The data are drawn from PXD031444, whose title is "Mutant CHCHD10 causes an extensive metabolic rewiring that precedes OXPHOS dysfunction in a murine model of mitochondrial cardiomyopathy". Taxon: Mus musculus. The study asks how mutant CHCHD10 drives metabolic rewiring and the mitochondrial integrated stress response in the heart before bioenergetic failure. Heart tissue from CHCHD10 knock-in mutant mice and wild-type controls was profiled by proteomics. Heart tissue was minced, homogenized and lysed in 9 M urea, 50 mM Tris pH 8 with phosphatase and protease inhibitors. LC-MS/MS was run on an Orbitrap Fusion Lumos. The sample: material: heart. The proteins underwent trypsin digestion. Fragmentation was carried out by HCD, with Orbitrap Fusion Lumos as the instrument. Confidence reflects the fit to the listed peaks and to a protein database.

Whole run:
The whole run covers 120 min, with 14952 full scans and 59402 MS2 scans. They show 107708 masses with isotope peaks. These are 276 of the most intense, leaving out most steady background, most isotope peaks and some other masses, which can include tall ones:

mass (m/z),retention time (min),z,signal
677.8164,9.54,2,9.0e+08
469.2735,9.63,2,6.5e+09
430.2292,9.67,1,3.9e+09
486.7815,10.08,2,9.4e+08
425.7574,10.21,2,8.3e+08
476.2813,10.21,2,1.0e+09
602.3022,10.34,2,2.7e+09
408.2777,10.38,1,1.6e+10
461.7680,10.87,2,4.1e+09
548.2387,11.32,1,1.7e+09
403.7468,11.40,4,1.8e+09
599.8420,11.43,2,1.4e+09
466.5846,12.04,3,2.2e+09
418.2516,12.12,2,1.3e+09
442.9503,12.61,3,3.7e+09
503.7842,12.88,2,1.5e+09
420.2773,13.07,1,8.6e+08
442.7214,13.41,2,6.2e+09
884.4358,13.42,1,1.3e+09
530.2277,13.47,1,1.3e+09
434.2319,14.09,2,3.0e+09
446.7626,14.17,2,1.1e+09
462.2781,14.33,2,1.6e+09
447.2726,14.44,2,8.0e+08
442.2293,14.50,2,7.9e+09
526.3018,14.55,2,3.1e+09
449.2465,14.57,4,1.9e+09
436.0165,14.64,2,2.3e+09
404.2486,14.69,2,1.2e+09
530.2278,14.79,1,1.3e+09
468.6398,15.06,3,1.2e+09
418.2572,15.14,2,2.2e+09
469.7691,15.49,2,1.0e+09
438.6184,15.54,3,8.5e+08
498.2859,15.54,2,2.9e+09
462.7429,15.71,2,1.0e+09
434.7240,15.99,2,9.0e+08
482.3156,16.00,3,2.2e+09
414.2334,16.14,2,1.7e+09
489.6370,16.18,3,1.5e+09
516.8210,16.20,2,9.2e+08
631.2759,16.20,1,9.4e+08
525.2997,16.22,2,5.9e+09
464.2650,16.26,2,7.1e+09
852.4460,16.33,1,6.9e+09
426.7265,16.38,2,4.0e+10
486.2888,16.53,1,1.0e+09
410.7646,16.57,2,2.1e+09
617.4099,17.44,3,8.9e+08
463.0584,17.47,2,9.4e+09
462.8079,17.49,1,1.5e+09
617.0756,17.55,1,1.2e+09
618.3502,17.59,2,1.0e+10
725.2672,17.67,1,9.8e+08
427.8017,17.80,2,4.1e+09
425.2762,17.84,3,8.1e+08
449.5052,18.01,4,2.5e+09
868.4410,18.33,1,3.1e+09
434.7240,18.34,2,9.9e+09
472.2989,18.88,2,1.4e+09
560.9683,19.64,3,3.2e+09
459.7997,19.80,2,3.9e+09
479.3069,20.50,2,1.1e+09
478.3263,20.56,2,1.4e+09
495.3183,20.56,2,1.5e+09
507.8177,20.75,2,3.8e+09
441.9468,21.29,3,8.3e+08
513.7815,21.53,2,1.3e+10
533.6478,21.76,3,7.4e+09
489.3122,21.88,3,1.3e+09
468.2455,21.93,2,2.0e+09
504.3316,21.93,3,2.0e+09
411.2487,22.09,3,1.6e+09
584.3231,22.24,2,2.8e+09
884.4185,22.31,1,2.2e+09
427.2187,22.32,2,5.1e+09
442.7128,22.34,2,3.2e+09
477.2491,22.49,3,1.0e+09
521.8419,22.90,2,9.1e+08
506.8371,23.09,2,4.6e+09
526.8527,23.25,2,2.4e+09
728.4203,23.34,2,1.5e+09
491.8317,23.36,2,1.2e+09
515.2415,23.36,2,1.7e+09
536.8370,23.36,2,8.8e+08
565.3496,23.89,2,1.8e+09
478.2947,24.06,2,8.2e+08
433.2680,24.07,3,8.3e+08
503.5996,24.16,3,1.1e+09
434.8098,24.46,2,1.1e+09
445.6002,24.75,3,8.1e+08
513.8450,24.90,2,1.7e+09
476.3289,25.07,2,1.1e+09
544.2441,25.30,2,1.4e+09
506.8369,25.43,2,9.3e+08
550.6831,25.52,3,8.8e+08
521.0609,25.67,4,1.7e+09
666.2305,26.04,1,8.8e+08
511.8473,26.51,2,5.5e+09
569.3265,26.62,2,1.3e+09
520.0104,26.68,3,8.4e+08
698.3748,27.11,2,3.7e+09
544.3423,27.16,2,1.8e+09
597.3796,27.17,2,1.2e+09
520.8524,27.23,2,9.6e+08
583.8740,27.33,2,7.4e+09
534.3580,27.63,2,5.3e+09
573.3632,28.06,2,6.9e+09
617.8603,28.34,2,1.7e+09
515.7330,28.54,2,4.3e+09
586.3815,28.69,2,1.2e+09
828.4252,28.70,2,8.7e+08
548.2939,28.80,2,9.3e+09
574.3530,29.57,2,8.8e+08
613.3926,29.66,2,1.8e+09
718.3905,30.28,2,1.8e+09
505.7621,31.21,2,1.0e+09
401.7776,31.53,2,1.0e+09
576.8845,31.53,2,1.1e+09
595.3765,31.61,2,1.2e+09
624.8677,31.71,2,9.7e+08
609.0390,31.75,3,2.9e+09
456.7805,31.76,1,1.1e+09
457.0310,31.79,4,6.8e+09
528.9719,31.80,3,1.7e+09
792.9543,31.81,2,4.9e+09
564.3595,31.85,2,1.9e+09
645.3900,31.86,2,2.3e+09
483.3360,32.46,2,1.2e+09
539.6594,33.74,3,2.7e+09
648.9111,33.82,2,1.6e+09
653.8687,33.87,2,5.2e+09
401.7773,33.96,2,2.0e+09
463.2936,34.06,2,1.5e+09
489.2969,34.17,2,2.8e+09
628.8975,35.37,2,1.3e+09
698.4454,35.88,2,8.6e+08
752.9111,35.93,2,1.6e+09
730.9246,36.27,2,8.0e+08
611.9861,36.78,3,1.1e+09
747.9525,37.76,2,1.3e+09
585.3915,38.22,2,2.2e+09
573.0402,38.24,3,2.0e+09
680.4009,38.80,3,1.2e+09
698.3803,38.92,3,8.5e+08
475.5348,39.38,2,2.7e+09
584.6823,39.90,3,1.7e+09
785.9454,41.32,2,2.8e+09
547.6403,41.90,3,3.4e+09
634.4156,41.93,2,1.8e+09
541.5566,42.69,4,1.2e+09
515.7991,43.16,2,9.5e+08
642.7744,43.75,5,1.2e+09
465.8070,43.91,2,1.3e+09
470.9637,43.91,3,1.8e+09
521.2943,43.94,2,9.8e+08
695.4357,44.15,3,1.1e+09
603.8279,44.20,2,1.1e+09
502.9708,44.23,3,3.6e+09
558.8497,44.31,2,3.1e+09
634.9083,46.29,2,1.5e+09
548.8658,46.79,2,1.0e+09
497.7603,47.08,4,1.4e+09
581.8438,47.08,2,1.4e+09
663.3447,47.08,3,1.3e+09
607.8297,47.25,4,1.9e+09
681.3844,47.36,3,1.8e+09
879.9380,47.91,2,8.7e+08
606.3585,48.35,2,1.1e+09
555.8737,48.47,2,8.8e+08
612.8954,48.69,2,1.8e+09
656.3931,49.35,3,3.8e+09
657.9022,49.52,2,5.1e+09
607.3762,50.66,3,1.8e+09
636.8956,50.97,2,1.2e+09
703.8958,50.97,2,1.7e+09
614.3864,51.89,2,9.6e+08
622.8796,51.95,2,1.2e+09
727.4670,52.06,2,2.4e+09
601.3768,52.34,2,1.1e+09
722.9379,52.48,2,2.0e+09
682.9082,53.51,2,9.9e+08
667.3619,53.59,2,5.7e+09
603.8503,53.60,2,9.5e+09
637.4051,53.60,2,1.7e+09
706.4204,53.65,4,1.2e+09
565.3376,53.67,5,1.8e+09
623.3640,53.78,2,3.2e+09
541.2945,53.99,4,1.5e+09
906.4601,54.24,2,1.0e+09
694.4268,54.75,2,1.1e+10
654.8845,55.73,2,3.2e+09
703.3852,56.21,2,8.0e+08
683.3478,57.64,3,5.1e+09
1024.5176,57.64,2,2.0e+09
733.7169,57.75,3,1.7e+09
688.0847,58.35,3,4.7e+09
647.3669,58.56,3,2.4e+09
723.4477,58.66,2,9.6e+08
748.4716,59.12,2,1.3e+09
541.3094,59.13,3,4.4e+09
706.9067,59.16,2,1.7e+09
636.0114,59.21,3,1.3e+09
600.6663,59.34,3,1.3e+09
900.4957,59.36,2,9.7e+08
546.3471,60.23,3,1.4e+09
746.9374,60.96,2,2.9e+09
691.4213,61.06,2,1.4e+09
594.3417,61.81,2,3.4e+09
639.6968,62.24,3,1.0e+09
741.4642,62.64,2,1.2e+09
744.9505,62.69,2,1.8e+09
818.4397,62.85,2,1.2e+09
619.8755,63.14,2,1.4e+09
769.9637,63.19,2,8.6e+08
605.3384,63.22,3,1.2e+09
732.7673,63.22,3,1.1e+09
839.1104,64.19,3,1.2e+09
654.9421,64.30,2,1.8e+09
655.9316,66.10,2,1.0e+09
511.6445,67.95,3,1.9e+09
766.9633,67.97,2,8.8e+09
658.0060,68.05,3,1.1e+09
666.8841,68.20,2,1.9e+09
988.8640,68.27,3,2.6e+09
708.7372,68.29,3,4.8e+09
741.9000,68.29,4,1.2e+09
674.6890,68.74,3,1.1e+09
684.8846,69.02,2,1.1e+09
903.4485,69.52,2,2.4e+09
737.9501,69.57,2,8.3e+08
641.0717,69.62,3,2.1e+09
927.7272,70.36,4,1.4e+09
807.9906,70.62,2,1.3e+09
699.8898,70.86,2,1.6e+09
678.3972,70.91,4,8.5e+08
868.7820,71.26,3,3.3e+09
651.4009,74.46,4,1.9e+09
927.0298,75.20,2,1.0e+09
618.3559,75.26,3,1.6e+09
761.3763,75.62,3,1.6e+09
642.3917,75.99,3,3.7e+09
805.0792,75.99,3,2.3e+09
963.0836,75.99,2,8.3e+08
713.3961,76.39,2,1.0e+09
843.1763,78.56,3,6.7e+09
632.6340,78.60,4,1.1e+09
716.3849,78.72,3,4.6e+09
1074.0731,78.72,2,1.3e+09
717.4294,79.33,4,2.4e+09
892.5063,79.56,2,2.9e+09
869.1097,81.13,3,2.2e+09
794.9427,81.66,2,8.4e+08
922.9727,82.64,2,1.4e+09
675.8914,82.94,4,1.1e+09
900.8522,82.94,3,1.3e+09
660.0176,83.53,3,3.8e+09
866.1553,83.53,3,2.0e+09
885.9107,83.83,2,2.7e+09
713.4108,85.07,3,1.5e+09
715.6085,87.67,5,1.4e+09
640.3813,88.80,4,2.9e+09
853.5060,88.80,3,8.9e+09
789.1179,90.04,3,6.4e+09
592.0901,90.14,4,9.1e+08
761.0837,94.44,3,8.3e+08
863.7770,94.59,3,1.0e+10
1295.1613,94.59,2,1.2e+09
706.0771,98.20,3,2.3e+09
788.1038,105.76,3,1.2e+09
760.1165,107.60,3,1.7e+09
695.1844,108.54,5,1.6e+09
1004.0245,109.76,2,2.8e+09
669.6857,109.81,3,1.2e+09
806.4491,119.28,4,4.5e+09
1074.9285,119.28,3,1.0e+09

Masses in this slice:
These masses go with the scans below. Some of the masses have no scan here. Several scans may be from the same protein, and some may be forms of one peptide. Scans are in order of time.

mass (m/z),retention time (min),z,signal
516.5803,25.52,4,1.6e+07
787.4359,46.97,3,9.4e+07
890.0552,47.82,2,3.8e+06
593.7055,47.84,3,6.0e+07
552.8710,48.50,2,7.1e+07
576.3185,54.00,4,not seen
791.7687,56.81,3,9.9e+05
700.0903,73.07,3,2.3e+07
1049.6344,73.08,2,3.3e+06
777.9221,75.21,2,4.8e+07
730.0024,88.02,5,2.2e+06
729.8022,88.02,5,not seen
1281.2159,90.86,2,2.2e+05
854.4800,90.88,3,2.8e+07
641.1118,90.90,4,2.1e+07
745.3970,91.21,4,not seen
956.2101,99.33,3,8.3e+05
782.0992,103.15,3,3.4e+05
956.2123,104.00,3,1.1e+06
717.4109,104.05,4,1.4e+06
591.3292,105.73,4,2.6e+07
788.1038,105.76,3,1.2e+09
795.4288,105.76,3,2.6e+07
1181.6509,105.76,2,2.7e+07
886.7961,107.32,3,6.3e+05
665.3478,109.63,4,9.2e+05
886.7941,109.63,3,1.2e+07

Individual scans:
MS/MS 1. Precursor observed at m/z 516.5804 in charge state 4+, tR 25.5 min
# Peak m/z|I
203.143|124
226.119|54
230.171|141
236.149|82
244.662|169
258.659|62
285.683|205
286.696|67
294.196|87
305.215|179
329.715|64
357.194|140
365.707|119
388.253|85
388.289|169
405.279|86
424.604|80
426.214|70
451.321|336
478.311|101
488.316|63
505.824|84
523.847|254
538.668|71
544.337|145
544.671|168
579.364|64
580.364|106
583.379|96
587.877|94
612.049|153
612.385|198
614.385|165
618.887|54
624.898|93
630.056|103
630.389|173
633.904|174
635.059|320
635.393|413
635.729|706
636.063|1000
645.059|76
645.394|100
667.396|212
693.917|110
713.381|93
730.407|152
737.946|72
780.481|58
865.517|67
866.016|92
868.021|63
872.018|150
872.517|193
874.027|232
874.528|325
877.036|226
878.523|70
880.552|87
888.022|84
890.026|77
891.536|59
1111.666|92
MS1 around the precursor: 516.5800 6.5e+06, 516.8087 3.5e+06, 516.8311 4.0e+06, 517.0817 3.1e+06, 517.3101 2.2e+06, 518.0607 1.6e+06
Matched peaks:
m/z 451.321: y1+
m/z 580.364: y2+
m/z 667.396: y3+
m/z 780.481: y4+
m/z 737.946: y10++
m/z 544.337: y11+++
m/z 286.696: b2-NH3++
m/z 478.311: b5-NH3++
m/z 583.379: b7-NH3++
m/z 633.904: b8-NH3++
m/z 305.215: intact tag
m/z 544.671: y11+++ isotope
Plausible peptides:
* K(+304.21)RLNRPLTLSEK(+304.21) (medium)
* (+304.21)-KRLNRPLTLSEK(+304.21) (very low)
These differ only in where the modification sits.

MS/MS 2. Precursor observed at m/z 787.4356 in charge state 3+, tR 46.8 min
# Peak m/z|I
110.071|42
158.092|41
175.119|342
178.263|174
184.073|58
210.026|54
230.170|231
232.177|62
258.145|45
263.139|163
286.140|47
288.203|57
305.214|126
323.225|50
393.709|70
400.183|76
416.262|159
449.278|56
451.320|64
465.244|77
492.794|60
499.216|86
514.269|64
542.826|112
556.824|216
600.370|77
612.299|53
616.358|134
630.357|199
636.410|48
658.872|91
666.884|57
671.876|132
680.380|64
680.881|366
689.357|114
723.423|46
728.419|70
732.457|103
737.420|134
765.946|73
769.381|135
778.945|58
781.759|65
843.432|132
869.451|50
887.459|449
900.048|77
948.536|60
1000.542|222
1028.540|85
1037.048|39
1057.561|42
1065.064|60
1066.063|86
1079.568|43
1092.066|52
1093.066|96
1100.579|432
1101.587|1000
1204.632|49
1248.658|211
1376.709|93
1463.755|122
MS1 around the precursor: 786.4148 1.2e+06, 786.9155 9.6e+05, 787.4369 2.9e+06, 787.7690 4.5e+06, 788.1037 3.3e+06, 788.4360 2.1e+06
Matched peaks:
m/z 175.119: y1+
m/z 288.203: y2+
m/z 416.262: y3+
m/z 689.357: y6+
m/z 393.709: y7++
m/z 887.459: y8+
m/z 1000.542: y9+
m/z 1101.587: y10+
m/z 1248.658: y11+
m/z 1376.709: y12+
m/z 1463.755: y13+
m/z 948.536: y14++
m/z 465.244: b1+
m/z 449.278: b2++
m/z 492.794: b3++
m/z 556.824: b4++
m/z 630.357: b5++
m/z 680.881: b6++
m/z 737.420: b7++
m/z 1037.048: b13++
m/z 158.092: y1-NH3+
m/z 769.381: y7-NH3+
m/z 869.451: y8-H2O+
m/z 671.876: b6-H2O++
m/z 728.419: b7-H2O++
m/z 778.945: b8-H2O++
m/z 1028.540: b13-NH3++
m/z 781.759: prec-NH3+++
m/z 499.216: int. PGSEQ
m/z 612.299: int. PGSEQI
m/z 305.214: intact tag
Plausible peptides:
* (+304.21)-C(+57.02)K(+304.21)SQFTITPGSEQIR (high)

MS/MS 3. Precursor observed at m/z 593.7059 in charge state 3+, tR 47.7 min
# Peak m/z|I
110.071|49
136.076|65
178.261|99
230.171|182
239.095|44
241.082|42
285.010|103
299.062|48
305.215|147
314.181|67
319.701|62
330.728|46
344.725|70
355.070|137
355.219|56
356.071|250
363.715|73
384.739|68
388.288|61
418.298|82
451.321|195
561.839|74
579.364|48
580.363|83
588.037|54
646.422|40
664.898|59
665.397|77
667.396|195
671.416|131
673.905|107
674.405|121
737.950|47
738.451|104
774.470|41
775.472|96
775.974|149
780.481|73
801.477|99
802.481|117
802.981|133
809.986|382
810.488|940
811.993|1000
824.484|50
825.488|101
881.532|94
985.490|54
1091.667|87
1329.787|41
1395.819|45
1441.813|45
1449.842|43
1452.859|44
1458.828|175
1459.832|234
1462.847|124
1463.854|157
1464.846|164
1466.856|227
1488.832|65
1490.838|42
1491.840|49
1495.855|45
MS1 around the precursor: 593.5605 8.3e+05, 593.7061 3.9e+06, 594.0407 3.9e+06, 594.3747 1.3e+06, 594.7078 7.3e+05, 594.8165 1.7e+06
Matched peaks:
m/z 451.321: y1+
m/z 580.363: y2+
m/z 667.396: y3+
m/z 780.481: y4+
m/z 881.532: y5+
m/z 1091.667: y7+
m/z 418.298: b1+
m/z 344.725: b3++
m/z 664.898: b9++
m/z 671.416: b3-NH3+
m/z 384.739: b4-NH3++
m/z 305.215: intact tag
m/z 665.397: b9++ isotope
Plausible peptides:
* (+304.21)-LNRPLTLSEK(+304.21) (fairly high)

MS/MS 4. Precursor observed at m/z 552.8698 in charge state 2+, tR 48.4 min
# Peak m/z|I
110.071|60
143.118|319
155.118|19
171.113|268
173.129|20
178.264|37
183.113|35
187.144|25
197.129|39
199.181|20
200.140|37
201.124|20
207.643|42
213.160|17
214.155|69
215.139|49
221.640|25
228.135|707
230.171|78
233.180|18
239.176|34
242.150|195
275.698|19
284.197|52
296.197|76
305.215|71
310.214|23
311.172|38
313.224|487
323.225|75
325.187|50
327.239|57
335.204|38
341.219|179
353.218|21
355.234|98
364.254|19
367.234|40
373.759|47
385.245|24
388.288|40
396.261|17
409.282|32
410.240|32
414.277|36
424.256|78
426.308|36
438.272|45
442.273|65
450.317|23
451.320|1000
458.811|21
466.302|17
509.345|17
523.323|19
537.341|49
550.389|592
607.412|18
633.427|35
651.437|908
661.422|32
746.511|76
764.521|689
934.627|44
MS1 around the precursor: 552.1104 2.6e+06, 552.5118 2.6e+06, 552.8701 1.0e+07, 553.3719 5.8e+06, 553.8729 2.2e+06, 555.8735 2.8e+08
Matched peaks:
m/z 451.320: y1+
m/z 550.389: y2+
m/z 651.437: y3+
m/z 764.521: y4+
m/z 934.627: y6+
m/z 171.113: b2+
m/z 228.135: b3+
m/z 341.219: b4+
m/z 633.427: y3-H2O+
m/z 746.511: y4-H2O+
m/z 373.759: y4-H2O++
m/z 458.811: y6-H2O++
m/z 537.341: b6-H2O+
m/z 143.118: a2+
m/z 200.140: a3+
m/z 313.224: a4+
m/z 173.129: int. TV-CO
m/z 183.113: int. TV-H2O
m/z 187.144: int. LT-CO
m/z 197.129: int. LT-H2O
m/z 201.124: int. TV
m/z 215.139: int. LT
m/z 242.150: int. AGI
m/z 284.197: int. GIL
m/z 355.234: int. AGIL
m/z 385.245: int. GILT
m/z 305.215: intact tag
Plausible peptides:
* VAGILTVK(+304.21) (high)

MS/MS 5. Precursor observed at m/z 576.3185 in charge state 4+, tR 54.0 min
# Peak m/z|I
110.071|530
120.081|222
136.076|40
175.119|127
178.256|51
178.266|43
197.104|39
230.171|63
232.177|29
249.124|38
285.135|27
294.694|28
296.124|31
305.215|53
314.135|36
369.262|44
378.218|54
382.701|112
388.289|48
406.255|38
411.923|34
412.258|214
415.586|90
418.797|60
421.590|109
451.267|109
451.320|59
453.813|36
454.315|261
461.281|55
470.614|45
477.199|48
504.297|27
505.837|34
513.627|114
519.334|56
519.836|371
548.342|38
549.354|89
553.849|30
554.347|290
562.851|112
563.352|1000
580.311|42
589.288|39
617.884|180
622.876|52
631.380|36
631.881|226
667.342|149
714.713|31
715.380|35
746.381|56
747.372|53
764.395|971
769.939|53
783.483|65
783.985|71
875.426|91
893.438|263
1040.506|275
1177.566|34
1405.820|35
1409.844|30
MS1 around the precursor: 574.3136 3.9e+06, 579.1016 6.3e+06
Matched peaks:
m/z 175.119: y1+
m/z 451.267: y3+
m/z 580.311: y4+
m/z 667.342: y5+
m/z 764.395: y6+
m/z 382.701: y6++
m/z 893.438: y7+
m/z 1040.506: y8+
m/z 1177.566: y9+
m/z 589.288: y9++
m/z 369.262: b1++
m/z 418.797: b2++
m/z 454.315: b3++
m/z 519.836: b4++
m/z 563.352: b5++
m/z 631.881: b6++
m/z 421.590: b6+++
m/z 470.614: b7+++
m/z 769.939: b8++
m/z 513.627: b8+++
m/z 746.381: y6-H2O+
m/z 747.372: y6-NH3+
m/z 875.426: y7-H2O+
m/z 554.347: b5-H2O++
m/z 622.876: b6-H2O++
m/z 285.135: int. HF
m/z 296.124: int. EPS-H2O
m/z 314.135: int. EPS
m/z 477.199: int. PSEY
m/z 110.071: imm H
m/z 120.081: imm F
m/z 136.076: imm Y
m/z 305.215: intact tag
Plausible peptides:
* (+304.21)-K(+304.21)VAMSHFEPSEYIR (high)

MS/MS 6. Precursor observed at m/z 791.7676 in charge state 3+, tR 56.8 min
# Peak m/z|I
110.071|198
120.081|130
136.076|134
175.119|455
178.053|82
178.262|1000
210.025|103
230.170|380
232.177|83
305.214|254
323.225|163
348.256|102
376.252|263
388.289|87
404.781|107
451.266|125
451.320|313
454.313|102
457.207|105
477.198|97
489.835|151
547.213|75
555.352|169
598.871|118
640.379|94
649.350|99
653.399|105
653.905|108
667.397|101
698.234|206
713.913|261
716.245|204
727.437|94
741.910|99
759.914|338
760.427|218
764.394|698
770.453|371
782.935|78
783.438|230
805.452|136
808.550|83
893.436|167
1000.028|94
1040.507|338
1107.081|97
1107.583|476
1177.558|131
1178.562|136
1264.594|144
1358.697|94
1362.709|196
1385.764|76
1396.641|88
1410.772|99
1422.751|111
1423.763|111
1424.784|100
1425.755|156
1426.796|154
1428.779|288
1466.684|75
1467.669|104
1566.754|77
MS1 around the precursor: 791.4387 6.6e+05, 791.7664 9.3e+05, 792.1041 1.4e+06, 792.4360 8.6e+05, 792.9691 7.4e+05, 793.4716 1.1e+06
Compared with scan 5, this peptide measures about 71.04 Da heavier. The peaks in common include scan 5's y1+, y3+, y6+, y7+, y8+ and y9+. Moved by the same mass, divided by the ion's charge: scan 5's b1++ to 404.781 (b2++ here), b2++ to 454.313 (b3++ here), b3++ to 489.835 (b4++ here), b4++ to 555.352 (b5++ here), b5++ to 598.871 (b6++ here).
Matched peaks:
m/z 175.119: y1+
m/z 451.266: y3+
m/z 764.394: y6+
m/z 893.436: y7+
m/z 1040.507: y8+
m/z 1177.558: y9+
m/z 1264.594: y10+
m/z 1466.684: y12+
m/z 376.252: b1+
m/z 808.550: b2+
m/z 404.781: b2++
m/z 454.313: b3++
m/z 489.835: b4++
m/z 555.352: b5++
m/z 598.871: b6++
m/z 667.397: b7++
m/z 805.452: b9++
m/z 348.256: a1+
m/z 477.198: int. PSEY
m/z 110.071: imm H
m/z 120.081: imm F
m/z 136.076: imm Y
m/z 305.214: intact tag
m/z 1178.562: y9+ isotope
Plausible peptides:
* (+304.21)-AK(+304.21)VAMSHFEPSEYIR (high)

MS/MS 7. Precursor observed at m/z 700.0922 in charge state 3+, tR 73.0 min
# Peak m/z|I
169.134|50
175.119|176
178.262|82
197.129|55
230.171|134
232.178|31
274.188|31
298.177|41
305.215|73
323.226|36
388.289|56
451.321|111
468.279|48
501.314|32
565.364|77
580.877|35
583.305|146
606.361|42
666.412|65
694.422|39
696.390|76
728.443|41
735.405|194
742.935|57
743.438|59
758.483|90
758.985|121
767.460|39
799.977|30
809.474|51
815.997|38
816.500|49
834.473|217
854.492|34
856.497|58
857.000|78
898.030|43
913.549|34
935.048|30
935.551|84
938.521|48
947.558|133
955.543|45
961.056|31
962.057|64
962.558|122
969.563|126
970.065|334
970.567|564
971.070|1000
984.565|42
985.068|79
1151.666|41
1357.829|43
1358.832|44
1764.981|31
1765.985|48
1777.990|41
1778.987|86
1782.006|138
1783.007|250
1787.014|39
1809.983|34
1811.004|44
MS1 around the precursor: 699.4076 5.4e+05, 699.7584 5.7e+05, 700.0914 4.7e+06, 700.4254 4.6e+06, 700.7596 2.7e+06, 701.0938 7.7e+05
Matched peaks:
m/z 175.119: y1+
m/z 274.188: y2+
m/z 501.314: y4+
m/z 728.443: y6+
m/z 580.877: y7++
m/z 758.483: y10++
m/z 815.997: y11++
m/z 468.279: b1+
m/z 583.305: b2+
m/z 696.390: b3+
m/z 809.474: b4+
m/z 938.521: b5+
m/z 742.935: b7++
m/z 856.497: b9++
m/z 305.215: intact tag
m/z 743.438: b7++ isotope
m/z 758.985: y10++ isotope
m/z 816.500: y11++ isotope
m/z 857.000: b9++ isotope
Plausible peptides:
* (+304.21)-YDLLEK(+304.21)NINIVR (high)
Likely interfering peptide: (+304.21)-MGLEVIPVTSTTNK(+304.21) [z=3] - y1+ 451.321, y2+ 565.364, b3+ 606.361, y3+ 666.412, b4+ 735.405, y4+ 767.460, b5+ 834.473, y5+ 854.492, b6+ 947.558, y6+ 955.543, y8+ 1151.666

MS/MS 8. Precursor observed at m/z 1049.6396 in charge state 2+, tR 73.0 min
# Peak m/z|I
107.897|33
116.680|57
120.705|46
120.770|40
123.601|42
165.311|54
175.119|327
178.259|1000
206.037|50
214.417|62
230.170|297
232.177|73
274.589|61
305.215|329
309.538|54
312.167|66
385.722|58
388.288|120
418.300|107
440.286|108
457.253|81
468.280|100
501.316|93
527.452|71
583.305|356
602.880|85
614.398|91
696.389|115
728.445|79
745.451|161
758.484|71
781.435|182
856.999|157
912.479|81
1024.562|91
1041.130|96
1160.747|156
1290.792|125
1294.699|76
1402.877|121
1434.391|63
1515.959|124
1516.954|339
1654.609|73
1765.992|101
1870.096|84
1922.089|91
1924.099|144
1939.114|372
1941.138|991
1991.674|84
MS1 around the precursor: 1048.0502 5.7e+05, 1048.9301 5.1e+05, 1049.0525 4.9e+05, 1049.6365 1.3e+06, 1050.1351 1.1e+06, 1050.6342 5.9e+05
Same neutral mass as scan 7, at another charge and at about the same time. Shared peaks include scan 7's b1+, b2+, b3+, y1+, y4+, y6+ and y10++.
Matched peaks:
m/z 175.119: y1+
m/z 501.316: y4+
m/z 614.398: y5+
m/z 728.445: y6+
m/z 1160.747: y7+
m/z 1402.877: y9+
m/z 1515.959: y10+
m/z 758.484: y10++
m/z 468.280: b1+
m/z 583.305: b2+
m/z 696.389: b3+
m/z 440.286: a1+
m/z 1041.130: prec-NH3++
m/z 305.215: intact tag
Plausible peptides:
* (+304.21)-YDLLEK(+304.21)NINIVR (fairly high)

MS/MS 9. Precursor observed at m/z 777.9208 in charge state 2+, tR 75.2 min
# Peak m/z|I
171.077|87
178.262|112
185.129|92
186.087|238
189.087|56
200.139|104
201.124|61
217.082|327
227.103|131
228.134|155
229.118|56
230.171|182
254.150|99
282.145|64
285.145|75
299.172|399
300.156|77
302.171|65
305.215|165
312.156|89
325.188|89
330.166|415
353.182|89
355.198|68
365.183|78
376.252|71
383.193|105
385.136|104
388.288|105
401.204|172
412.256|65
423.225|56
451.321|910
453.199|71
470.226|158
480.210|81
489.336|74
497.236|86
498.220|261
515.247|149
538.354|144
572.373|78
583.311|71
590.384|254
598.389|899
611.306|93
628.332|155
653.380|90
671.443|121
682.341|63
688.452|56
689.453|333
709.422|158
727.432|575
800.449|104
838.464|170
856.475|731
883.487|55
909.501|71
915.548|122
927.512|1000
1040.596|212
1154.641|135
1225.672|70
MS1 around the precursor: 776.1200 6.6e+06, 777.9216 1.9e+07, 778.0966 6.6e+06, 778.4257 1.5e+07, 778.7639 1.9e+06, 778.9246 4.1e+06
Matched peaks:
m/z 451.321: y1+
m/z 598.389: y2+
m/z 727.432: y3+
m/z 856.475: y4+
m/z 927.512: y5+
m/z 1040.596: y6+
m/z 1154.641: y7+
m/z 1225.672: y8+
m/z 217.082: b2+
m/z 330.166: b3+
m/z 401.204: b4+
m/z 515.247: b5+
m/z 628.332: b6+
m/z 709.422: y3-H2O+
m/z 838.464: y4-H2O+
m/z 909.501: y5-H2O+
m/z 312.156: b3-H2O+
m/z 383.193: b4-H2O+
m/z 497.236: b5-H2O+
m/z 498.220: b5-NH3+
m/z 611.306: b6-NH3+
m/z 682.341: b7-NH3+
m/z 189.087: a2+
m/z 302.171: a3+
m/z 185.129: int. IA
m/z 186.087: int. AN
m/z 200.139: int. NL-CO
m/z 201.124: int. DI-CO
m/z 228.134: int. NL
m/z 229.118: int. DI
m/z 299.172: int. IAN
m/z 300.156: int. DIA
m/z 412.256: int. IANL
m/z 305.215: intact tag
Plausible peptides:
* TDIANLAEEFK(+304.21) (high)

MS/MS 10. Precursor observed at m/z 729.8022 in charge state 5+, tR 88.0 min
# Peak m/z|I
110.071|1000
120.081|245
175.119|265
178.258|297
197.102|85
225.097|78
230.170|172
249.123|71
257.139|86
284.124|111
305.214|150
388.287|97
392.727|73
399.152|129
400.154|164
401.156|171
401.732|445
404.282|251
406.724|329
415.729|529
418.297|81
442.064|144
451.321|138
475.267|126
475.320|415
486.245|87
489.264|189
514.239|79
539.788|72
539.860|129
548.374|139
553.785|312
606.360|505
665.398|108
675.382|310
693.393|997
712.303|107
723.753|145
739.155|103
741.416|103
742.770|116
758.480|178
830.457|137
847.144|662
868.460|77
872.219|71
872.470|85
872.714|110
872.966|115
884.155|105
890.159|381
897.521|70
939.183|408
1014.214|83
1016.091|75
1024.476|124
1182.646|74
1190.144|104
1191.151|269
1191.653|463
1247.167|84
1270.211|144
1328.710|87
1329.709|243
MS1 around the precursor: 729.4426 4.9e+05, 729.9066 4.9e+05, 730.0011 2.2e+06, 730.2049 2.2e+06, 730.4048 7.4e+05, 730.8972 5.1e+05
Matched peaks:
m/z 175.119: y1+
m/z 758.480: y10++
m/z 897.521: y12++
m/z 742.770: y15+++
m/z 1270.211: y18++
m/z 847.144: y18+++
m/z 890.159: y19+++
m/z 939.183: y20+++
m/z 404.282: b1+
m/z 475.320: b2+
m/z 606.360: b3+
m/z 693.393: b4+
m/z 830.457: b5+
m/z 415.729: b5++
m/z 489.264: b6++
m/z 553.785: b7++
m/z 675.382: b4-H2O+
m/z 406.724: b5-H2O++
m/z 665.398: a4+
m/z 197.102: int. SH-CO
m/z 225.097: int. SH
m/z 110.071: imm H
m/z 120.081: imm F
m/z 305.214: intact tag
Plausible peptides:
* (+304.21)-VAMSHFEPSEYIRYDLLEK(+304.21)NINIVR (fairly high)

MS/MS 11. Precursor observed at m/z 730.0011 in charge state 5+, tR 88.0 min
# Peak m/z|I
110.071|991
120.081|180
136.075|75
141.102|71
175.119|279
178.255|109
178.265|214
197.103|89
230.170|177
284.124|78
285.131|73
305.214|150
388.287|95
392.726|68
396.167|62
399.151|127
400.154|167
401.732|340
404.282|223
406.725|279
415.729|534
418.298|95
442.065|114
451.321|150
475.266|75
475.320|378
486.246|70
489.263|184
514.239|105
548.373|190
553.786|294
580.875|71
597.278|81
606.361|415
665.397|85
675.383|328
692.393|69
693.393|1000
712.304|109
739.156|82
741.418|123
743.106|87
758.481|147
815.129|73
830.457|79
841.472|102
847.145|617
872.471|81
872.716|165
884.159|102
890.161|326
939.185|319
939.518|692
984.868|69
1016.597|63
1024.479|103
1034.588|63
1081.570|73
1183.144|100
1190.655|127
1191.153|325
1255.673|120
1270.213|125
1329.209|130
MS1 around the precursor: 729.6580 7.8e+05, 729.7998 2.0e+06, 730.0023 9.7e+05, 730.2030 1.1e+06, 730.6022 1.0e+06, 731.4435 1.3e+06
Matched peaks:
m/z 175.119: y1+
m/z 580.875: y7++
m/z 758.481: y10++
m/z 1270.213: y18++
m/z 847.145: y18+++
m/z 890.161: y19+++
m/z 939.185: y20+++
m/z 984.868: y21+++
m/z 404.282: b1+
m/z 475.320: b2+
m/z 606.361: b3+
m/z 693.393: b4+
m/z 830.457: b5+
m/z 415.729: b5++
m/z 489.263: b6++
m/z 553.786: b7++
m/z 675.383: b4-H2O+
m/z 406.725: b5-H2O++
m/z 665.397: a4+
m/z 110.071: imm H
m/z 120.081: imm F
m/z 136.075: imm Y
m/z 305.214: intact tag
m/z 939.518: y20+++ isotope
Plausible peptides:
* (+304.21)-VAMSHFEPSEYIRYDLLEK(+304.21)NINIVR selected as M+1 (fairly high)

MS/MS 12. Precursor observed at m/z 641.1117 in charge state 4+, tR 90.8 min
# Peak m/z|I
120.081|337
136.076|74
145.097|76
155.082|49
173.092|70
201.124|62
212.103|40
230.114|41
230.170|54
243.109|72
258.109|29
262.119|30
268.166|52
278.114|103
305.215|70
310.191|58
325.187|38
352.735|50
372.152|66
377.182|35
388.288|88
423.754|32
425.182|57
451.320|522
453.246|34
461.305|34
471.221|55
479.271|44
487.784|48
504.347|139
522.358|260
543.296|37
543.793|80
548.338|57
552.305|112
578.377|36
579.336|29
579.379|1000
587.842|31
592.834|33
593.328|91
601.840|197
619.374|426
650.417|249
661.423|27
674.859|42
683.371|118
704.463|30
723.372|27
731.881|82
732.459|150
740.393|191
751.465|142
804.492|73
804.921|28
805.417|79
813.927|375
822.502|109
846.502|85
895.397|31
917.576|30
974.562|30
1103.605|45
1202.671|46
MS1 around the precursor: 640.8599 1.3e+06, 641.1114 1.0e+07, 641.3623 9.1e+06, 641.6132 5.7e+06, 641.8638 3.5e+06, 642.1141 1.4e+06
Matched peaks:
m/z 451.320: y1+
m/z 522.358: y2+
m/z 579.379: y3+
m/z 650.417: y4+
m/z 751.465: y5+
m/z 822.502: y6+
m/z 504.347: b2+
m/z 619.374: b3+
m/z 310.191: b3++
m/z 732.459: b4+
m/z 846.502: b5+
m/z 423.754: b5++
m/z 974.562: b6+
m/z 487.784: b6++
m/z 1103.605: b7+
m/z 552.305: b7++
m/z 1202.671: b8+
m/z 601.840: b8++
m/z 683.371: b9++
m/z 740.393: b10++
m/z 813.927: b11++
m/z 804.492: y6-H2O+
m/z 917.576: y7-H2O+
m/z 479.271: b6-NH3++
m/z 543.296: b7-H2O++
m/z 543.793: b7-NH3++
m/z 592.834: b8-H2O++
m/z 593.328: b8-NH3++
m/z 674.859: b9-NH3++
m/z 731.881: b10-NH3++
m/z 804.921: b11-H2O++
m/z 805.417: b11-NH3++
m/z 704.463: a4+
m/z 145.097: int. AT-CO
m/z 155.082: int. AT-H2O
m/z 173.092: int. AT
m/z 212.103: int. TAG-H2O
m/z 230.114: int. TAG
m/z 243.109: int. NQ
m/z 258.109: int. QE
m/z 262.119: int. NF
m/z 278.114: int. YN
m/z 372.152: int. NQE
m/z 377.182: int. VYN
m/z 425.182: int. YNF
m/z 471.221: int. DINQ
m/z 548.338: int. K(+304.21)D
m/z 661.423: int. K(+304.21)DI
m/z 120.081: imm F
m/z 136.076: imm Y
m/z 305.215: intact tag
Plausible peptides:
* AK(+304.21)DINQEVYNFLATAGAK(+304.21) (high)

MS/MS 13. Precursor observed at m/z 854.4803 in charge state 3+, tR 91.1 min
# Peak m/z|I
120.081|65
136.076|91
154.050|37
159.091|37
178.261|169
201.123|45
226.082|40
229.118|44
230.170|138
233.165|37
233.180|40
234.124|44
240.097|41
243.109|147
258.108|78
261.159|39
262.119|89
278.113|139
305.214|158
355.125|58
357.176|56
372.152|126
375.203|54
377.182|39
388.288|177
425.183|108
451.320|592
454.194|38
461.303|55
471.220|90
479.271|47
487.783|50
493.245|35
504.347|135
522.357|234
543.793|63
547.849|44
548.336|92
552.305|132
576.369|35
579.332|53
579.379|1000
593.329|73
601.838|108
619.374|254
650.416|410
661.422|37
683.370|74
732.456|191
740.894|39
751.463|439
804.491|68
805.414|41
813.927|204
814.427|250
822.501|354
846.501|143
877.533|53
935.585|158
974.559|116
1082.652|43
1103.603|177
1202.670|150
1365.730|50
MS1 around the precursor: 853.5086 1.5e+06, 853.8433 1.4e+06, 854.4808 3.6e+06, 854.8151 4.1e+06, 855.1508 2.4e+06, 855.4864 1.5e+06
Same neutral mass as scan 12, in a different charge state and at about the same time. Recurring here: that scan's b9++, b11++, y1+, y2+, y3+, y4+, y5+ and y6+.
Matched peaks:
m/z 451.320: y1+
m/z 522.357: y2+
m/z 579.379: y3+
m/z 650.416: y4+
m/z 751.463: y5+
m/z 822.501: y6+
m/z 935.585: y7+
m/z 1082.652: y8+
m/z 504.347: b2+
m/z 619.374: b3+
m/z 732.456: b4+
m/z 846.501: b5+
m/z 974.559: b6+
m/z 487.783: b6++
m/z 1103.603: b7+
m/z 552.305: b7++
m/z 1202.670: b8+
m/z 601.838: b8++
m/z 1365.730: b9+
m/z 683.370: b9++
m/z 813.927: b11++
m/z 804.491: y6-H2O+
m/z 479.271: b6-NH3++
m/z 543.793: b7-NH3++
m/z 593.329: b8-NH3++
m/z 805.414: b11-NH3++
m/z 201.123: int. DI-CO
m/z 229.118: int. DI
m/z 233.165: int. FL-CO
m/z 234.124: int. NF-CO
m/z 240.097: int. QE-H2O
m/z 243.109: int. NQ
m/z 258.108: int. QE
m/z 261.159: int. FL
m/z 262.119: int. NF
m/z 278.113: int. YN
m/z 357.176: int. QEV
m/z 372.152: int. NQE
m/z 375.203: int. NFL
m/z 377.182: int. VYN
m/z 425.183: int. YNF
m/z 471.220: int. DINQ
m/z 548.336: int. K(+304.21)D
m/z 661.422: int. K(+304.21)DI
m/z 120.081: imm F
m/z 136.076: imm Y
m/z 305.214: intact tag
m/z 814.427: b11++ isotope
Plausible peptides:
* AK(+304.21)DINQEVYNFLATAGAK(+304.21) (high)

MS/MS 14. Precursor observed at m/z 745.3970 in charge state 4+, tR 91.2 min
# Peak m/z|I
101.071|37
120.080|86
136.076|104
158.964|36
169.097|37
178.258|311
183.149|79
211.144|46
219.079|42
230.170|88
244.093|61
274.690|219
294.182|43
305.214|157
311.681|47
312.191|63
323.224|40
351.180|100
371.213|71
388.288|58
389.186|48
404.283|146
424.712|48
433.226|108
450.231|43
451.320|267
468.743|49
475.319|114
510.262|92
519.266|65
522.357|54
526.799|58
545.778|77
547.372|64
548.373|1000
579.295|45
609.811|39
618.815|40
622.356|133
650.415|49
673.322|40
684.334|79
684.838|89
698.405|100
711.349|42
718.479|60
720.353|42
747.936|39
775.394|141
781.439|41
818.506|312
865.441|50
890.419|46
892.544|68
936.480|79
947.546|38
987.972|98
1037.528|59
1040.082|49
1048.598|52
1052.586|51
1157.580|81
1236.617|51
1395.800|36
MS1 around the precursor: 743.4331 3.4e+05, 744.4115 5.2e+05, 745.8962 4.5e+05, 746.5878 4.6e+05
Matched peaks:
m/z 451.320: y1+
m/z 548.373: y2+
m/z 274.690: y2++
m/z 718.479: y4+
m/z 892.544: y6+
m/z 404.283: b1+
m/z 475.319: b2+
m/z 622.356: b3+
m/z 865.441: b5+
m/z 936.480: b6+
m/z 1037.528: b7+
m/z 1236.617: b9+
m/z 389.186: int. M(+15.99)LQ
m/z 101.071: imm Q
m/z 120.080: imm F
m/z 305.214: intact tag
Plausible peptides:
* (+304.21)-VAM(+15.99)QDATAQMAM(+15.99)LQFISSGLPK(+304.21) (fairly high)
* (+304.21)-VAM(+15.99)QDATAQM(+15.99)AMLQFISSGLPK(+304.21) (very low)
These differ only in where the modification sits.

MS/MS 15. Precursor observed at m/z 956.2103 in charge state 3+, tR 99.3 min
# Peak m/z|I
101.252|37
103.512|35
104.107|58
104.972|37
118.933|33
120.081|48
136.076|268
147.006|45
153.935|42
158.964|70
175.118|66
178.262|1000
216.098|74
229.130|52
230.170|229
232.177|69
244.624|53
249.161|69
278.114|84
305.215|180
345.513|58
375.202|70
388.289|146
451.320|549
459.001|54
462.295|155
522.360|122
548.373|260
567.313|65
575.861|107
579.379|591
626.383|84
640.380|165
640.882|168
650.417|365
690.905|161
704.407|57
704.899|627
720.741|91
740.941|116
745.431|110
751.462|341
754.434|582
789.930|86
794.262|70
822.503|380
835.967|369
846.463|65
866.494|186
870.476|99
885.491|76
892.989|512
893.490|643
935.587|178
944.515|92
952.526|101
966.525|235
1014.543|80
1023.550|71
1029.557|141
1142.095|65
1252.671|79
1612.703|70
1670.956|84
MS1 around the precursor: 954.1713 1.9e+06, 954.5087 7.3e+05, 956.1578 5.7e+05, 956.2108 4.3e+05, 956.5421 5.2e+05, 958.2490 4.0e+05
Against scan 13, this peptide measures about 305.19 Da heavier. Recurring here: that scan's y1+, y2+, y3+, y4+, y5+, y6+ and y7+. Moved by the same mass, divided by the ion's charge: scan 13's b6++ to 640.380, b7++ to 704.899, b8++ to 754.434, b9++ to 835.967, b11++ to 966.525.
Matched peaks:
m/z 451.320: y1+
m/z 522.360: y2+
m/z 579.379: y3+
m/z 650.417: y4+
m/z 751.462: y5+
m/z 822.503: y6+
m/z 935.587: y7+
m/z 462.295: b3++
m/z 575.861: b5++
m/z 640.380: b6++
m/z 704.899: b7++
m/z 754.434: b8++
m/z 835.967: b9++
m/z 892.989: b10++
m/z 966.525: b11++
m/z 745.431: b8-H2O++
m/z 1014.543: b12-NH3++
m/z 278.114: int. YN
m/z 375.202: int. NFL
m/z 120.081: imm F
m/z 136.076: imm Y
m/z 305.215: intact tag
m/z 640.882: b6++ isotope
m/z 893.490: b10++ isotope
Plausible peptides:
* (+304.21)-AK(+304.21)DINQ(+0.98)EVYNFLATAGAK(+304.21) (medium)
* (+304.21)-AK(+304.21)DIN(+0.98)QEVYNFLATAGAK(+304.21) (very low)
These differ only in where the modification sits.

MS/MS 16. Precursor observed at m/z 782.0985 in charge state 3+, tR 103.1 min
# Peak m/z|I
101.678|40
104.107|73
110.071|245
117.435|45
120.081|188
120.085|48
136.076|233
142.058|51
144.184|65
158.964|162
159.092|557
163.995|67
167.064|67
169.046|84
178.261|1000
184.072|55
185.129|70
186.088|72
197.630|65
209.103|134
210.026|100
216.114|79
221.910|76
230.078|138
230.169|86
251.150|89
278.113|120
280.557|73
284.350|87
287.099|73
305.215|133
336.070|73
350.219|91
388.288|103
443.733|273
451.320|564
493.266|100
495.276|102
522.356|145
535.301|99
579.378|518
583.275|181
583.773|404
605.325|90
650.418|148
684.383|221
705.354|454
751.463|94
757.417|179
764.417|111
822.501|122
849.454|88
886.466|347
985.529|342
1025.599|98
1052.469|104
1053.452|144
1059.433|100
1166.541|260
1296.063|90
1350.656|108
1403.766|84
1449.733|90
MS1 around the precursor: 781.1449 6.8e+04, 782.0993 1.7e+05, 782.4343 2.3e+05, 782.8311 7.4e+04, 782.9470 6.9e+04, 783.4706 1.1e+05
Against scan 12, the neutral mass is about 217.14 Da lighter. Recurring here: that scan's y1+, y2+, y3+, y4+, y5+ and y6+. Shifted by that mass: scan 12's b6+ to 757.417 (b4+ here), b7+ to 886.466 (b5+ here), b8+ to 985.529 (b6+ here).
Matched peaks:
m/z 451.320: y1+
m/z 522.356: y2+
m/z 579.378: y3+
m/z 650.418: y4+
m/z 751.463: y5+
m/z 822.501: y6+
m/z 757.417: b4+
m/z 886.466: b5+
m/z 985.529: b6+
m/z 120.081: imm F
m/z 136.076: imm Y
m/z 305.215: intact tag
Plausible peptides:
* (+304.21)-D(-18.01)INQEVYNFLATAGAK(+304.21) (fairly high)

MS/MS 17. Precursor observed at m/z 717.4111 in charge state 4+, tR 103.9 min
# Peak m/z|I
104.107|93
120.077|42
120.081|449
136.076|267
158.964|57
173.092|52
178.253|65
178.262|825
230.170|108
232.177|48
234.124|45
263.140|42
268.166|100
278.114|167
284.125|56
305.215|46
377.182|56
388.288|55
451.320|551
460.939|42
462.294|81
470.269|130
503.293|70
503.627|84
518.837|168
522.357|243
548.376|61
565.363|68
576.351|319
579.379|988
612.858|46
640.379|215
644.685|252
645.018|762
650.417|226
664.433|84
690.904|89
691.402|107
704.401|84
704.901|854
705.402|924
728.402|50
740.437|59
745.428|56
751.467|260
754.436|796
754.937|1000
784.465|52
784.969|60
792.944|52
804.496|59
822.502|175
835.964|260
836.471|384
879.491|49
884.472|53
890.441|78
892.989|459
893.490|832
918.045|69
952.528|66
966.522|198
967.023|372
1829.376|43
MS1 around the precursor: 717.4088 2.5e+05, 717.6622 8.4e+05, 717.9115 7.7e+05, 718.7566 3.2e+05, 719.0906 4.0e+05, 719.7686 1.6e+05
Relative to scan 13, the neutral mass is about 305.20 Da heavier. Shared peaks include that scan's y1+, y2+, y3+, y4+, y5+ and y6+. Shifted by that mass, divided by the ion's charge: that scan's b6++ to 640.379, b7++ to 704.901, b8++ to 754.436, b9++ to 835.964, b11++ to 966.522.
Matched peaks:
m/z 451.320: y1+
m/z 522.357: y2+
m/z 579.379: y3+
m/z 650.417: y4+
m/z 751.467: y5+
m/z 822.502: y6+
m/z 462.294: b3++
m/z 518.837: b4++
m/z 576.351: b5++
m/z 640.379: b6++
m/z 704.901: b7++
m/z 754.436: b8++
m/z 835.964: b9++
m/z 892.989: b10++
m/z 966.522: b11++
m/z 804.496: y6-H2O+
m/z 745.428: b8-H2O++
m/z 884.472: b10-NH3++
m/z 173.092: int. AT
m/z 263.140: int. VY
m/z 278.114: int. YN
m/z 377.182: int. VYN
m/z 120.081: imm F
m/z 136.076: imm Y
m/z 305.215: intact tag
m/z 705.402: b7++ isotope
m/z 754.937: b8++ isotope
m/z 836.471: b9++ isotope
m/z 893.490: b10++ isotope
m/z 967.023: b11++ isotope
Plausible peptides:
* (+304.21)-AK(+304.21)DIN(+0.98)QEVYNFLATAGAK(+304.21) (high)

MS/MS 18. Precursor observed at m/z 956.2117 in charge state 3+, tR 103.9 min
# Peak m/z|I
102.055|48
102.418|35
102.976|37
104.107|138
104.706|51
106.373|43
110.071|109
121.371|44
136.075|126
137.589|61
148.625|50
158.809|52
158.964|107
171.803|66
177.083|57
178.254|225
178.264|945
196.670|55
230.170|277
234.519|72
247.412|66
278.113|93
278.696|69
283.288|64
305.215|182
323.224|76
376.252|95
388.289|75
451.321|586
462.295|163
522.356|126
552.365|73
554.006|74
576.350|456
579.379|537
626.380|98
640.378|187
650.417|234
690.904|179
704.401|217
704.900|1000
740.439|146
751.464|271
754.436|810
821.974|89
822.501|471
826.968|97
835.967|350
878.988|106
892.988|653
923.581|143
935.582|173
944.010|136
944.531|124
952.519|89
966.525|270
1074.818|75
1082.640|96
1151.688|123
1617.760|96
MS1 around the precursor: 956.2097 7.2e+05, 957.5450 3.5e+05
The same neutral mass as scan 17, at another charge and at about the same time. Recurring here: scan 17's b10++, b11++, y1+, y2+, y3+, y4+, y5+ and y6+.
Matched peaks:
m/z 451.321: y1+
m/z 522.356: y2+
m/z 579.379: y3+
m/z 650.417: y4+
m/z 751.464: y5+
m/z 822.501: y6+
m/z 935.582: y7+
m/z 376.252: b1+
m/z 923.581: b3+
m/z 462.295: b3++
m/z 1151.688: b5+
m/z 576.350: b5++
m/z 640.378: b6++
m/z 704.900: b7++
m/z 754.436: b8++
m/z 835.967: b9++
m/z 892.988: b10++
m/z 966.525: b11++
m/z 826.968: b9-H2O++
m/z 278.113: int. YN
m/z 102.055: imm E
m/z 136.075: imm Y
m/z 305.215: intact tag
Plausible peptides:
* (+304.21)-AK(+304.21)DIN(+0.98)QEVYNFLATAGAK(+304.21) (high)

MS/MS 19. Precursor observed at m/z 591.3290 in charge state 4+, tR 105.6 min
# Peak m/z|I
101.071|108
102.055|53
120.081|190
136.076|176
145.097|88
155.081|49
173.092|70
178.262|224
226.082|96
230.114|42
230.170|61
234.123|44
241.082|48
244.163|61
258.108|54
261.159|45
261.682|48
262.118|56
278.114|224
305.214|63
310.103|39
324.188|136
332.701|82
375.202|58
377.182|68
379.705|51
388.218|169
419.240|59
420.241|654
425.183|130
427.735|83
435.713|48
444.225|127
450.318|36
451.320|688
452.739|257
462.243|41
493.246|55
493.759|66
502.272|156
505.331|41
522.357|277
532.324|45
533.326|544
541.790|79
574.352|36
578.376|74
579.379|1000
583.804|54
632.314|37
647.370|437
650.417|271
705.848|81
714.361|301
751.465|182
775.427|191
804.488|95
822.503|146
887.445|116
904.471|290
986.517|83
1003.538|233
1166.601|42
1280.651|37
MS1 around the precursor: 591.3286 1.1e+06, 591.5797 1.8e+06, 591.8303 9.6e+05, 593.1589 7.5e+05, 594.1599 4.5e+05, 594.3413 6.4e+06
Against scan 16, this peptide measures about 18.01 Da heavier. Shared peaks include scan 16's y1+, y2+, y3+, y4+, y5+ and y6+. Shifted by that mass: scan 16's b4+ to 775.427, b5+ to 904.471, b6+ to 1003.538.
Matched peaks:
m/z 451.320: y1+
m/z 522.357: y2+
m/z 261.682: y2++
m/z 579.379: y3+
m/z 650.417: y4+
m/z 751.465: y5+
m/z 822.503: y6+
m/z 420.241: b1+
m/z 533.326: b2+
m/z 647.370: b3+
m/z 775.427: b4+
m/z 904.471: b5+
m/z 1003.538: b6+
m/z 1166.601: b7+
m/z 1280.651: b8+
m/z 804.488: y6-H2O+
m/z 887.445: b5-NH3+
m/z 986.517: b6-NH3+
m/z 505.331: a2+
m/z 145.097: int. AT-CO
m/z 155.081: int. AT-H2O
m/z 173.092: int. AT
m/z 230.114: int. TAG
m/z 234.123: int. NF-CO
m/z 258.108: int. QE
m/z 261.159: int. FL
m/z 262.118: int. NF
m/z 278.114: int. YN
m/z 375.202: int. NFL
m/z 377.182: int. VYN
m/z 425.183: int. YNF
m/z 101.071: imm Q
m/z 102.055: imm E
m/z 120.081: imm F
m/z 136.076: imm Y
m/z 305.214: intact tag
Plausible peptides:
* (+304.21)-DINQEVYNFLATAGAK(+304.21) (high)

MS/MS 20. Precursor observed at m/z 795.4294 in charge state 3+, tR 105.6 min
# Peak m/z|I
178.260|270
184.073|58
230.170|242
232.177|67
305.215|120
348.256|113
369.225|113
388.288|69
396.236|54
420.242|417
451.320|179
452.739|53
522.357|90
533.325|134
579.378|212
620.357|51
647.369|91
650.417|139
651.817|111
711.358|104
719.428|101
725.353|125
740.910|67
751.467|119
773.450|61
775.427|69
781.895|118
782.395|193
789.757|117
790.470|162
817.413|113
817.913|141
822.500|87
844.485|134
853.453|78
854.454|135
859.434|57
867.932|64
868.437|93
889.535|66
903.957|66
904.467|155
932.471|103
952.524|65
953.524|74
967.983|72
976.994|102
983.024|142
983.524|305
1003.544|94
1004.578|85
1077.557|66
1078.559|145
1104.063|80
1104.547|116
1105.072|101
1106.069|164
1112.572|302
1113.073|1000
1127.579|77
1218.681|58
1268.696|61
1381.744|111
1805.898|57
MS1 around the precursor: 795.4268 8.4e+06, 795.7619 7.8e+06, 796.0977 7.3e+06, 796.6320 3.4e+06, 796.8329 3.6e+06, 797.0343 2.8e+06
Matched peaks: no ion series assigned
Plausible peptides: unknown

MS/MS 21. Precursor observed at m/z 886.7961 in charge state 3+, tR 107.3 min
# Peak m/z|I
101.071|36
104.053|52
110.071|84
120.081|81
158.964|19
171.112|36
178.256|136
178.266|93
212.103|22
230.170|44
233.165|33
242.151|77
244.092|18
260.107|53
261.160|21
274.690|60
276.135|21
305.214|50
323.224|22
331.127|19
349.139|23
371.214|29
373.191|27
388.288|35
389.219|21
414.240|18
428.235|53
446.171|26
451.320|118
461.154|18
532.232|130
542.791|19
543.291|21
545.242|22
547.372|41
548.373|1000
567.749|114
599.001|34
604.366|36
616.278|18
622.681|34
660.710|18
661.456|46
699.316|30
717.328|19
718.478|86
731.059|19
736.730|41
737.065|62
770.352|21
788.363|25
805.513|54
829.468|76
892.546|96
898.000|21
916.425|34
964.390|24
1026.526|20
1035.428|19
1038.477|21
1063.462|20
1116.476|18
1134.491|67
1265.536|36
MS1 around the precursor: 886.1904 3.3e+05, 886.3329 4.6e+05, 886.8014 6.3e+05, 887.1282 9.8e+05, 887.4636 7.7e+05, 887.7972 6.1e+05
Compared with scan 14, this peptide measures about 320.19 Da lighter. Recurring here: scan 14's y1+, y2+, y2++, y4+ and y6+. Moved by the same mass: scan 14's b5+ to 545.242, b6+ to 616.278, b7+ to 717.328, b9+ to 916.425.
Matched peaks:
m/z 451.320: y1+
m/z 548.373: y2+
m/z 274.690: y2++
m/z 661.456: y3+
m/z 718.478: y4+
m/z 805.513: y5+
m/z 892.546: y6+
m/z 171.112: b2+
m/z 545.242: b5+
m/z 616.278: b6+
m/z 717.328: b7+
m/z 788.363: b8+
m/z 916.425: b9+
m/z 1063.462: b10+
m/z 1134.491: b11+
m/z 1265.536: b12+
m/z 699.316: b7-H2O+
m/z 770.352: b8-H2O+
m/z 1116.476: b11-H2O+
m/z 233.165: int. FI-CO
m/z 242.151: int. LQ
m/z 244.092: int. QD
m/z 260.107: int. MQ
m/z 261.160: int. FI
m/z 276.135: int. QF
m/z 373.191: int. MLQ
m/z 389.219: int. LQF
m/z 446.171: int. AMQD
m/z 101.071: imm Q
m/z 104.053: imm M
m/z 120.081: imm F
m/z 305.214: intact tag
Plausible peptides:
* VAMQDATAQM(+15.99)AMLQFISSGLPK(+304.21) (high)

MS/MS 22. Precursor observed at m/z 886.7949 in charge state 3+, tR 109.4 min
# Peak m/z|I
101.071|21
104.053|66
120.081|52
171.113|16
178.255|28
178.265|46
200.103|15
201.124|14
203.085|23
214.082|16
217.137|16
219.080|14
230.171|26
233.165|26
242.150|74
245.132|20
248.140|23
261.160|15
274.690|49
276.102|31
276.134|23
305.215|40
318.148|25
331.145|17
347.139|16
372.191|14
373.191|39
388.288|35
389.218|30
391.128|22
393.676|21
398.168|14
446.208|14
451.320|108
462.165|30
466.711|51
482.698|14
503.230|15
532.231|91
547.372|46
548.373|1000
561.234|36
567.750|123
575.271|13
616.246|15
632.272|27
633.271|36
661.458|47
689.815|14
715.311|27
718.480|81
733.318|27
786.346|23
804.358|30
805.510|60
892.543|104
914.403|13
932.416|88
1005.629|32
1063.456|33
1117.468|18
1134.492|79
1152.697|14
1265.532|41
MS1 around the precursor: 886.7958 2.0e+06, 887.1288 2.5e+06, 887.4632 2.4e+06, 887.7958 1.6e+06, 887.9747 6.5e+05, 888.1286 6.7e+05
Same precursor as scan 21, but 2 min later. A modification may sit on another residue here, which would move the fragments between the two sites. Shared peaks include that scan's b12+, y1+, y2+, y2++, y3+, y4+, y5+ and y6+.
Matched peaks:
m/z 451.320: y1+
m/z 548.373: y2+
m/z 274.690: y2++
m/z 661.458: y3+
m/z 718.480: y4+
m/z 805.510: y5+
m/z 892.543: y6+
m/z 1005.629: y7+
m/z 1152.697: y8+
m/z 171.113: b2+
m/z 318.148: b3+
m/z 446.208: b4+
m/z 561.234: b5+
m/z 632.272: b6+
m/z 733.318: b7+
m/z 804.358: b8+
m/z 932.416: b9+
m/z 1063.456: b10+
m/z 1134.492: b11+
m/z 1265.532: b12+
m/z 715.311: b7-H2O+
m/z 786.346: b8-H2O+
m/z 914.403: b9-H2O+
m/z 1117.468: b11-NH3+
m/z 200.103: int. AQ
m/z 201.124: int. IS
m/z 203.085: int. MA
m/z 217.137: int. ML-CO
m/z 219.080: int. AM(+15.99)
m/z 233.165: int. FI-CO
m/z 242.150: int. LQ
m/z 245.132: int. ML
m/z 248.140: int. QF-CO
m/z 261.160: int. FI
m/z 276.102: int. M(+15.99)Q
m/z 276.134: int. QF
m/z 331.145: int. AQM
m/z 347.139: int. AM(+15.99)Q
m/z 372.191: int. ATAQ
m/z 373.191: int. MLQ
m/z 389.218: int. LQF
m/z 391.128: int. M(+15.99)QD
m/z 462.165: int. AM(+15.99)QD
m/z 101.071: imm Q
m/z 104.053: imm M
m/z 120.081: imm F
m/z 305.215: intact tag
Plausible peptides:
* VAM(+15.99)QDATAQMAMLQFISSGLPK(+304.21) (high)

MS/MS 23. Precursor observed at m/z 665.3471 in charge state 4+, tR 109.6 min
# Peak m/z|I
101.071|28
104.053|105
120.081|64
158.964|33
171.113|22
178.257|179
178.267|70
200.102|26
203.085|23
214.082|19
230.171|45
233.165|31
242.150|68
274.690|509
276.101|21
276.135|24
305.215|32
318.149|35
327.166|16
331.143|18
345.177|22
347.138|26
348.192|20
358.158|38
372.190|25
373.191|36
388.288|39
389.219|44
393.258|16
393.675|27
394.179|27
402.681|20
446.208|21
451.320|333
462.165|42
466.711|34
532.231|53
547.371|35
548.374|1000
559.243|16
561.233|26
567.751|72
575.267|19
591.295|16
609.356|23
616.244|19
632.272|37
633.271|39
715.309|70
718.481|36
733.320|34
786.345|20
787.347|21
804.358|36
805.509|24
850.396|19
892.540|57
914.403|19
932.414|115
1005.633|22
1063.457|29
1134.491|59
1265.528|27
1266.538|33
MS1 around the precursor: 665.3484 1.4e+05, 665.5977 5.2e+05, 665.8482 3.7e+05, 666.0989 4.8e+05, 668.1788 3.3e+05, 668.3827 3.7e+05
Same neutral mass as scan 22, at another charge and at about the same time. Shared peaks include scan 22's b12+, y1+, y2+, y2++, y4+, y5+, y6+ and y7+.
Matched peaks:
m/z 451.320: y1+
m/z 548.374: y2+
m/z 274.690: y2++
m/z 718.481: y4+
m/z 805.509: y5+
m/z 892.540: y6+
m/z 1005.633: y7+
m/z 171.113: b2+
m/z 318.149: b3+
m/z 446.208: b4+
m/z 561.233: b5+
m/z 632.272: b6+
m/z 733.320: b7+
m/z 804.358: b8+
m/z 932.414: b9+
m/z 1063.457: b10+
m/z 1134.491: b11+
m/z 1265.528: b12+
m/z 715.309: b7-H2O+
m/z 786.345: b8-H2O+
m/z 914.403: b9-H2O+
m/z 200.102: int. AQ
m/z 203.085: int. MA
m/z 242.150: int. LQ
m/z 276.101: int. M(+15.99)Q
m/z 276.135: int. QF
m/z 331.143: int. AQM
m/z 345.177: int. ISSG
m/z 347.138: int. AM(+15.99)Q
m/z 348.192: int. FIS
m/z 372.190: int. ATAQ
m/z 373.191: int. MLQ
m/z 389.219: int. LQF
m/z 462.165: int. AM(+15.99)QD
m/z 101.071: imm Q
m/z 104.053: imm M
m/z 120.081: imm F
m/z 305.215: intact tag
m/z 1266.538: b12+ isotope
Plausible peptides:
* VAM(+15.99)QDATAQMAMLQFISSGLPK(+304.21) (high)

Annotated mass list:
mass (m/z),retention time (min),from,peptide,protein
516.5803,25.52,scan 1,K(+304.21)RLNRPLTLSEK(+304.21) (site uncertain),Aco2
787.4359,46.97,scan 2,(+304.21)-C(+57.02)K(+304.21)SQFTITPGSEQIR,Aco2
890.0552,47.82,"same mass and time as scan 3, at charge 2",(+304.21)-LNRPLTLSEK(+304.21),Aco2
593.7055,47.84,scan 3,(+304.21)-LNRPLTLSEK(+304.21),Aco2
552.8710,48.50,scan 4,VAGILTVK(+304.21),Aco2
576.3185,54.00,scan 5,(+304.21)-K(+304.21)VAMSHFEPSEYIR,Aco2
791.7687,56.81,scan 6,(+304.21)-AK(+304.21)VAMSHFEPSEYIR,Aco2
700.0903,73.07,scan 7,(+304.21)-YDLLEK(+304.21)NINIVR,Aco2
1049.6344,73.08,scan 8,(+304.21)-YDLLEK(+304.21)NINIVR,Aco2
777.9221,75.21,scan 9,TDIANLAEEFK(+304.21),Aco2
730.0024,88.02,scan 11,(+304.21)-VAMSHFEPSEYIRYDLLEK(+304.21)NINIVR selected as M+1,Aco2
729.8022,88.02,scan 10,(+304.21)-VAMSHFEPSEYIRYDLLEK(+304.21)NINIVR,Aco2
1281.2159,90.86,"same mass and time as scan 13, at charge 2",AK(+304.21)DINQEVYNFLATAGAK(+304.21),Aco2
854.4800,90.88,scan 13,AK(+304.21)DINQEVYNFLATAGAK(+304.21),Aco2
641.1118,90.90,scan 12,AK(+304.21)DINQEVYNFLATAGAK(+304.21),Aco2
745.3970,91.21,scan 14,(+304.21)-VAM(+15.99)QDATAQMAM(+15.99)LQFISSGLPK(+304.21) (site uncertain),Aco2
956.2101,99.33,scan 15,(+304.21)-AK(+304.21)DINQ(+0.98)EVYNFLATAGAK(+304.21) (site uncertain),Aco2
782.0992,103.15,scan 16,(+304.21)-D(-18.01)INQEVYNFLATAGAK(+304.21),Aco2
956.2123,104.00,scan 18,(+304.21)-AK(+304.21)DIN(+0.98)QEVYNFLATAGAK(+304.21),Aco2
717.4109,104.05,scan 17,(+304.21)-AK(+304.21)DIN(+0.98)QEVYNFLATAGAK(+304.21),Aco2
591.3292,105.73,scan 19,(+304.21)-DINQEVYNFLATAGAK(+304.21),Aco2
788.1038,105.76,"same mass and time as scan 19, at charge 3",(+304.21)-DINQEVYNFLATAGAK(+304.21),Aco2
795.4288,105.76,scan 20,not assigned,-
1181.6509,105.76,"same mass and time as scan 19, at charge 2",(+304.21)-DINQEVYNFLATAGAK(+304.21),Aco2
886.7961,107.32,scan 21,VAMQDATAQM(+15.99)AMLQFISSGLPK(+304.21),Aco2
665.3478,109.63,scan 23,VAM(+15.99)QDATAQMAMLQFISSGLPK(+304.21),Aco2
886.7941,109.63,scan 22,VAM(+15.99)QDATAQMAMLQFISSGLPK(+304.21),Aco2

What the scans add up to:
- Scans 1, 2, 3, 4, 5, 6, 7, 8, 9, 10, 11, 12, 13, 14, 15, 16, 17, 18, 19, 21, 22 and 23: 12 peptides of Aconitate hydratase, mitochondrial (Aco2, Q99KI0). These scans cover residues 30-68, 96-117, 143-160, 251-258, 313-323 and 410-424 of its 780 residues.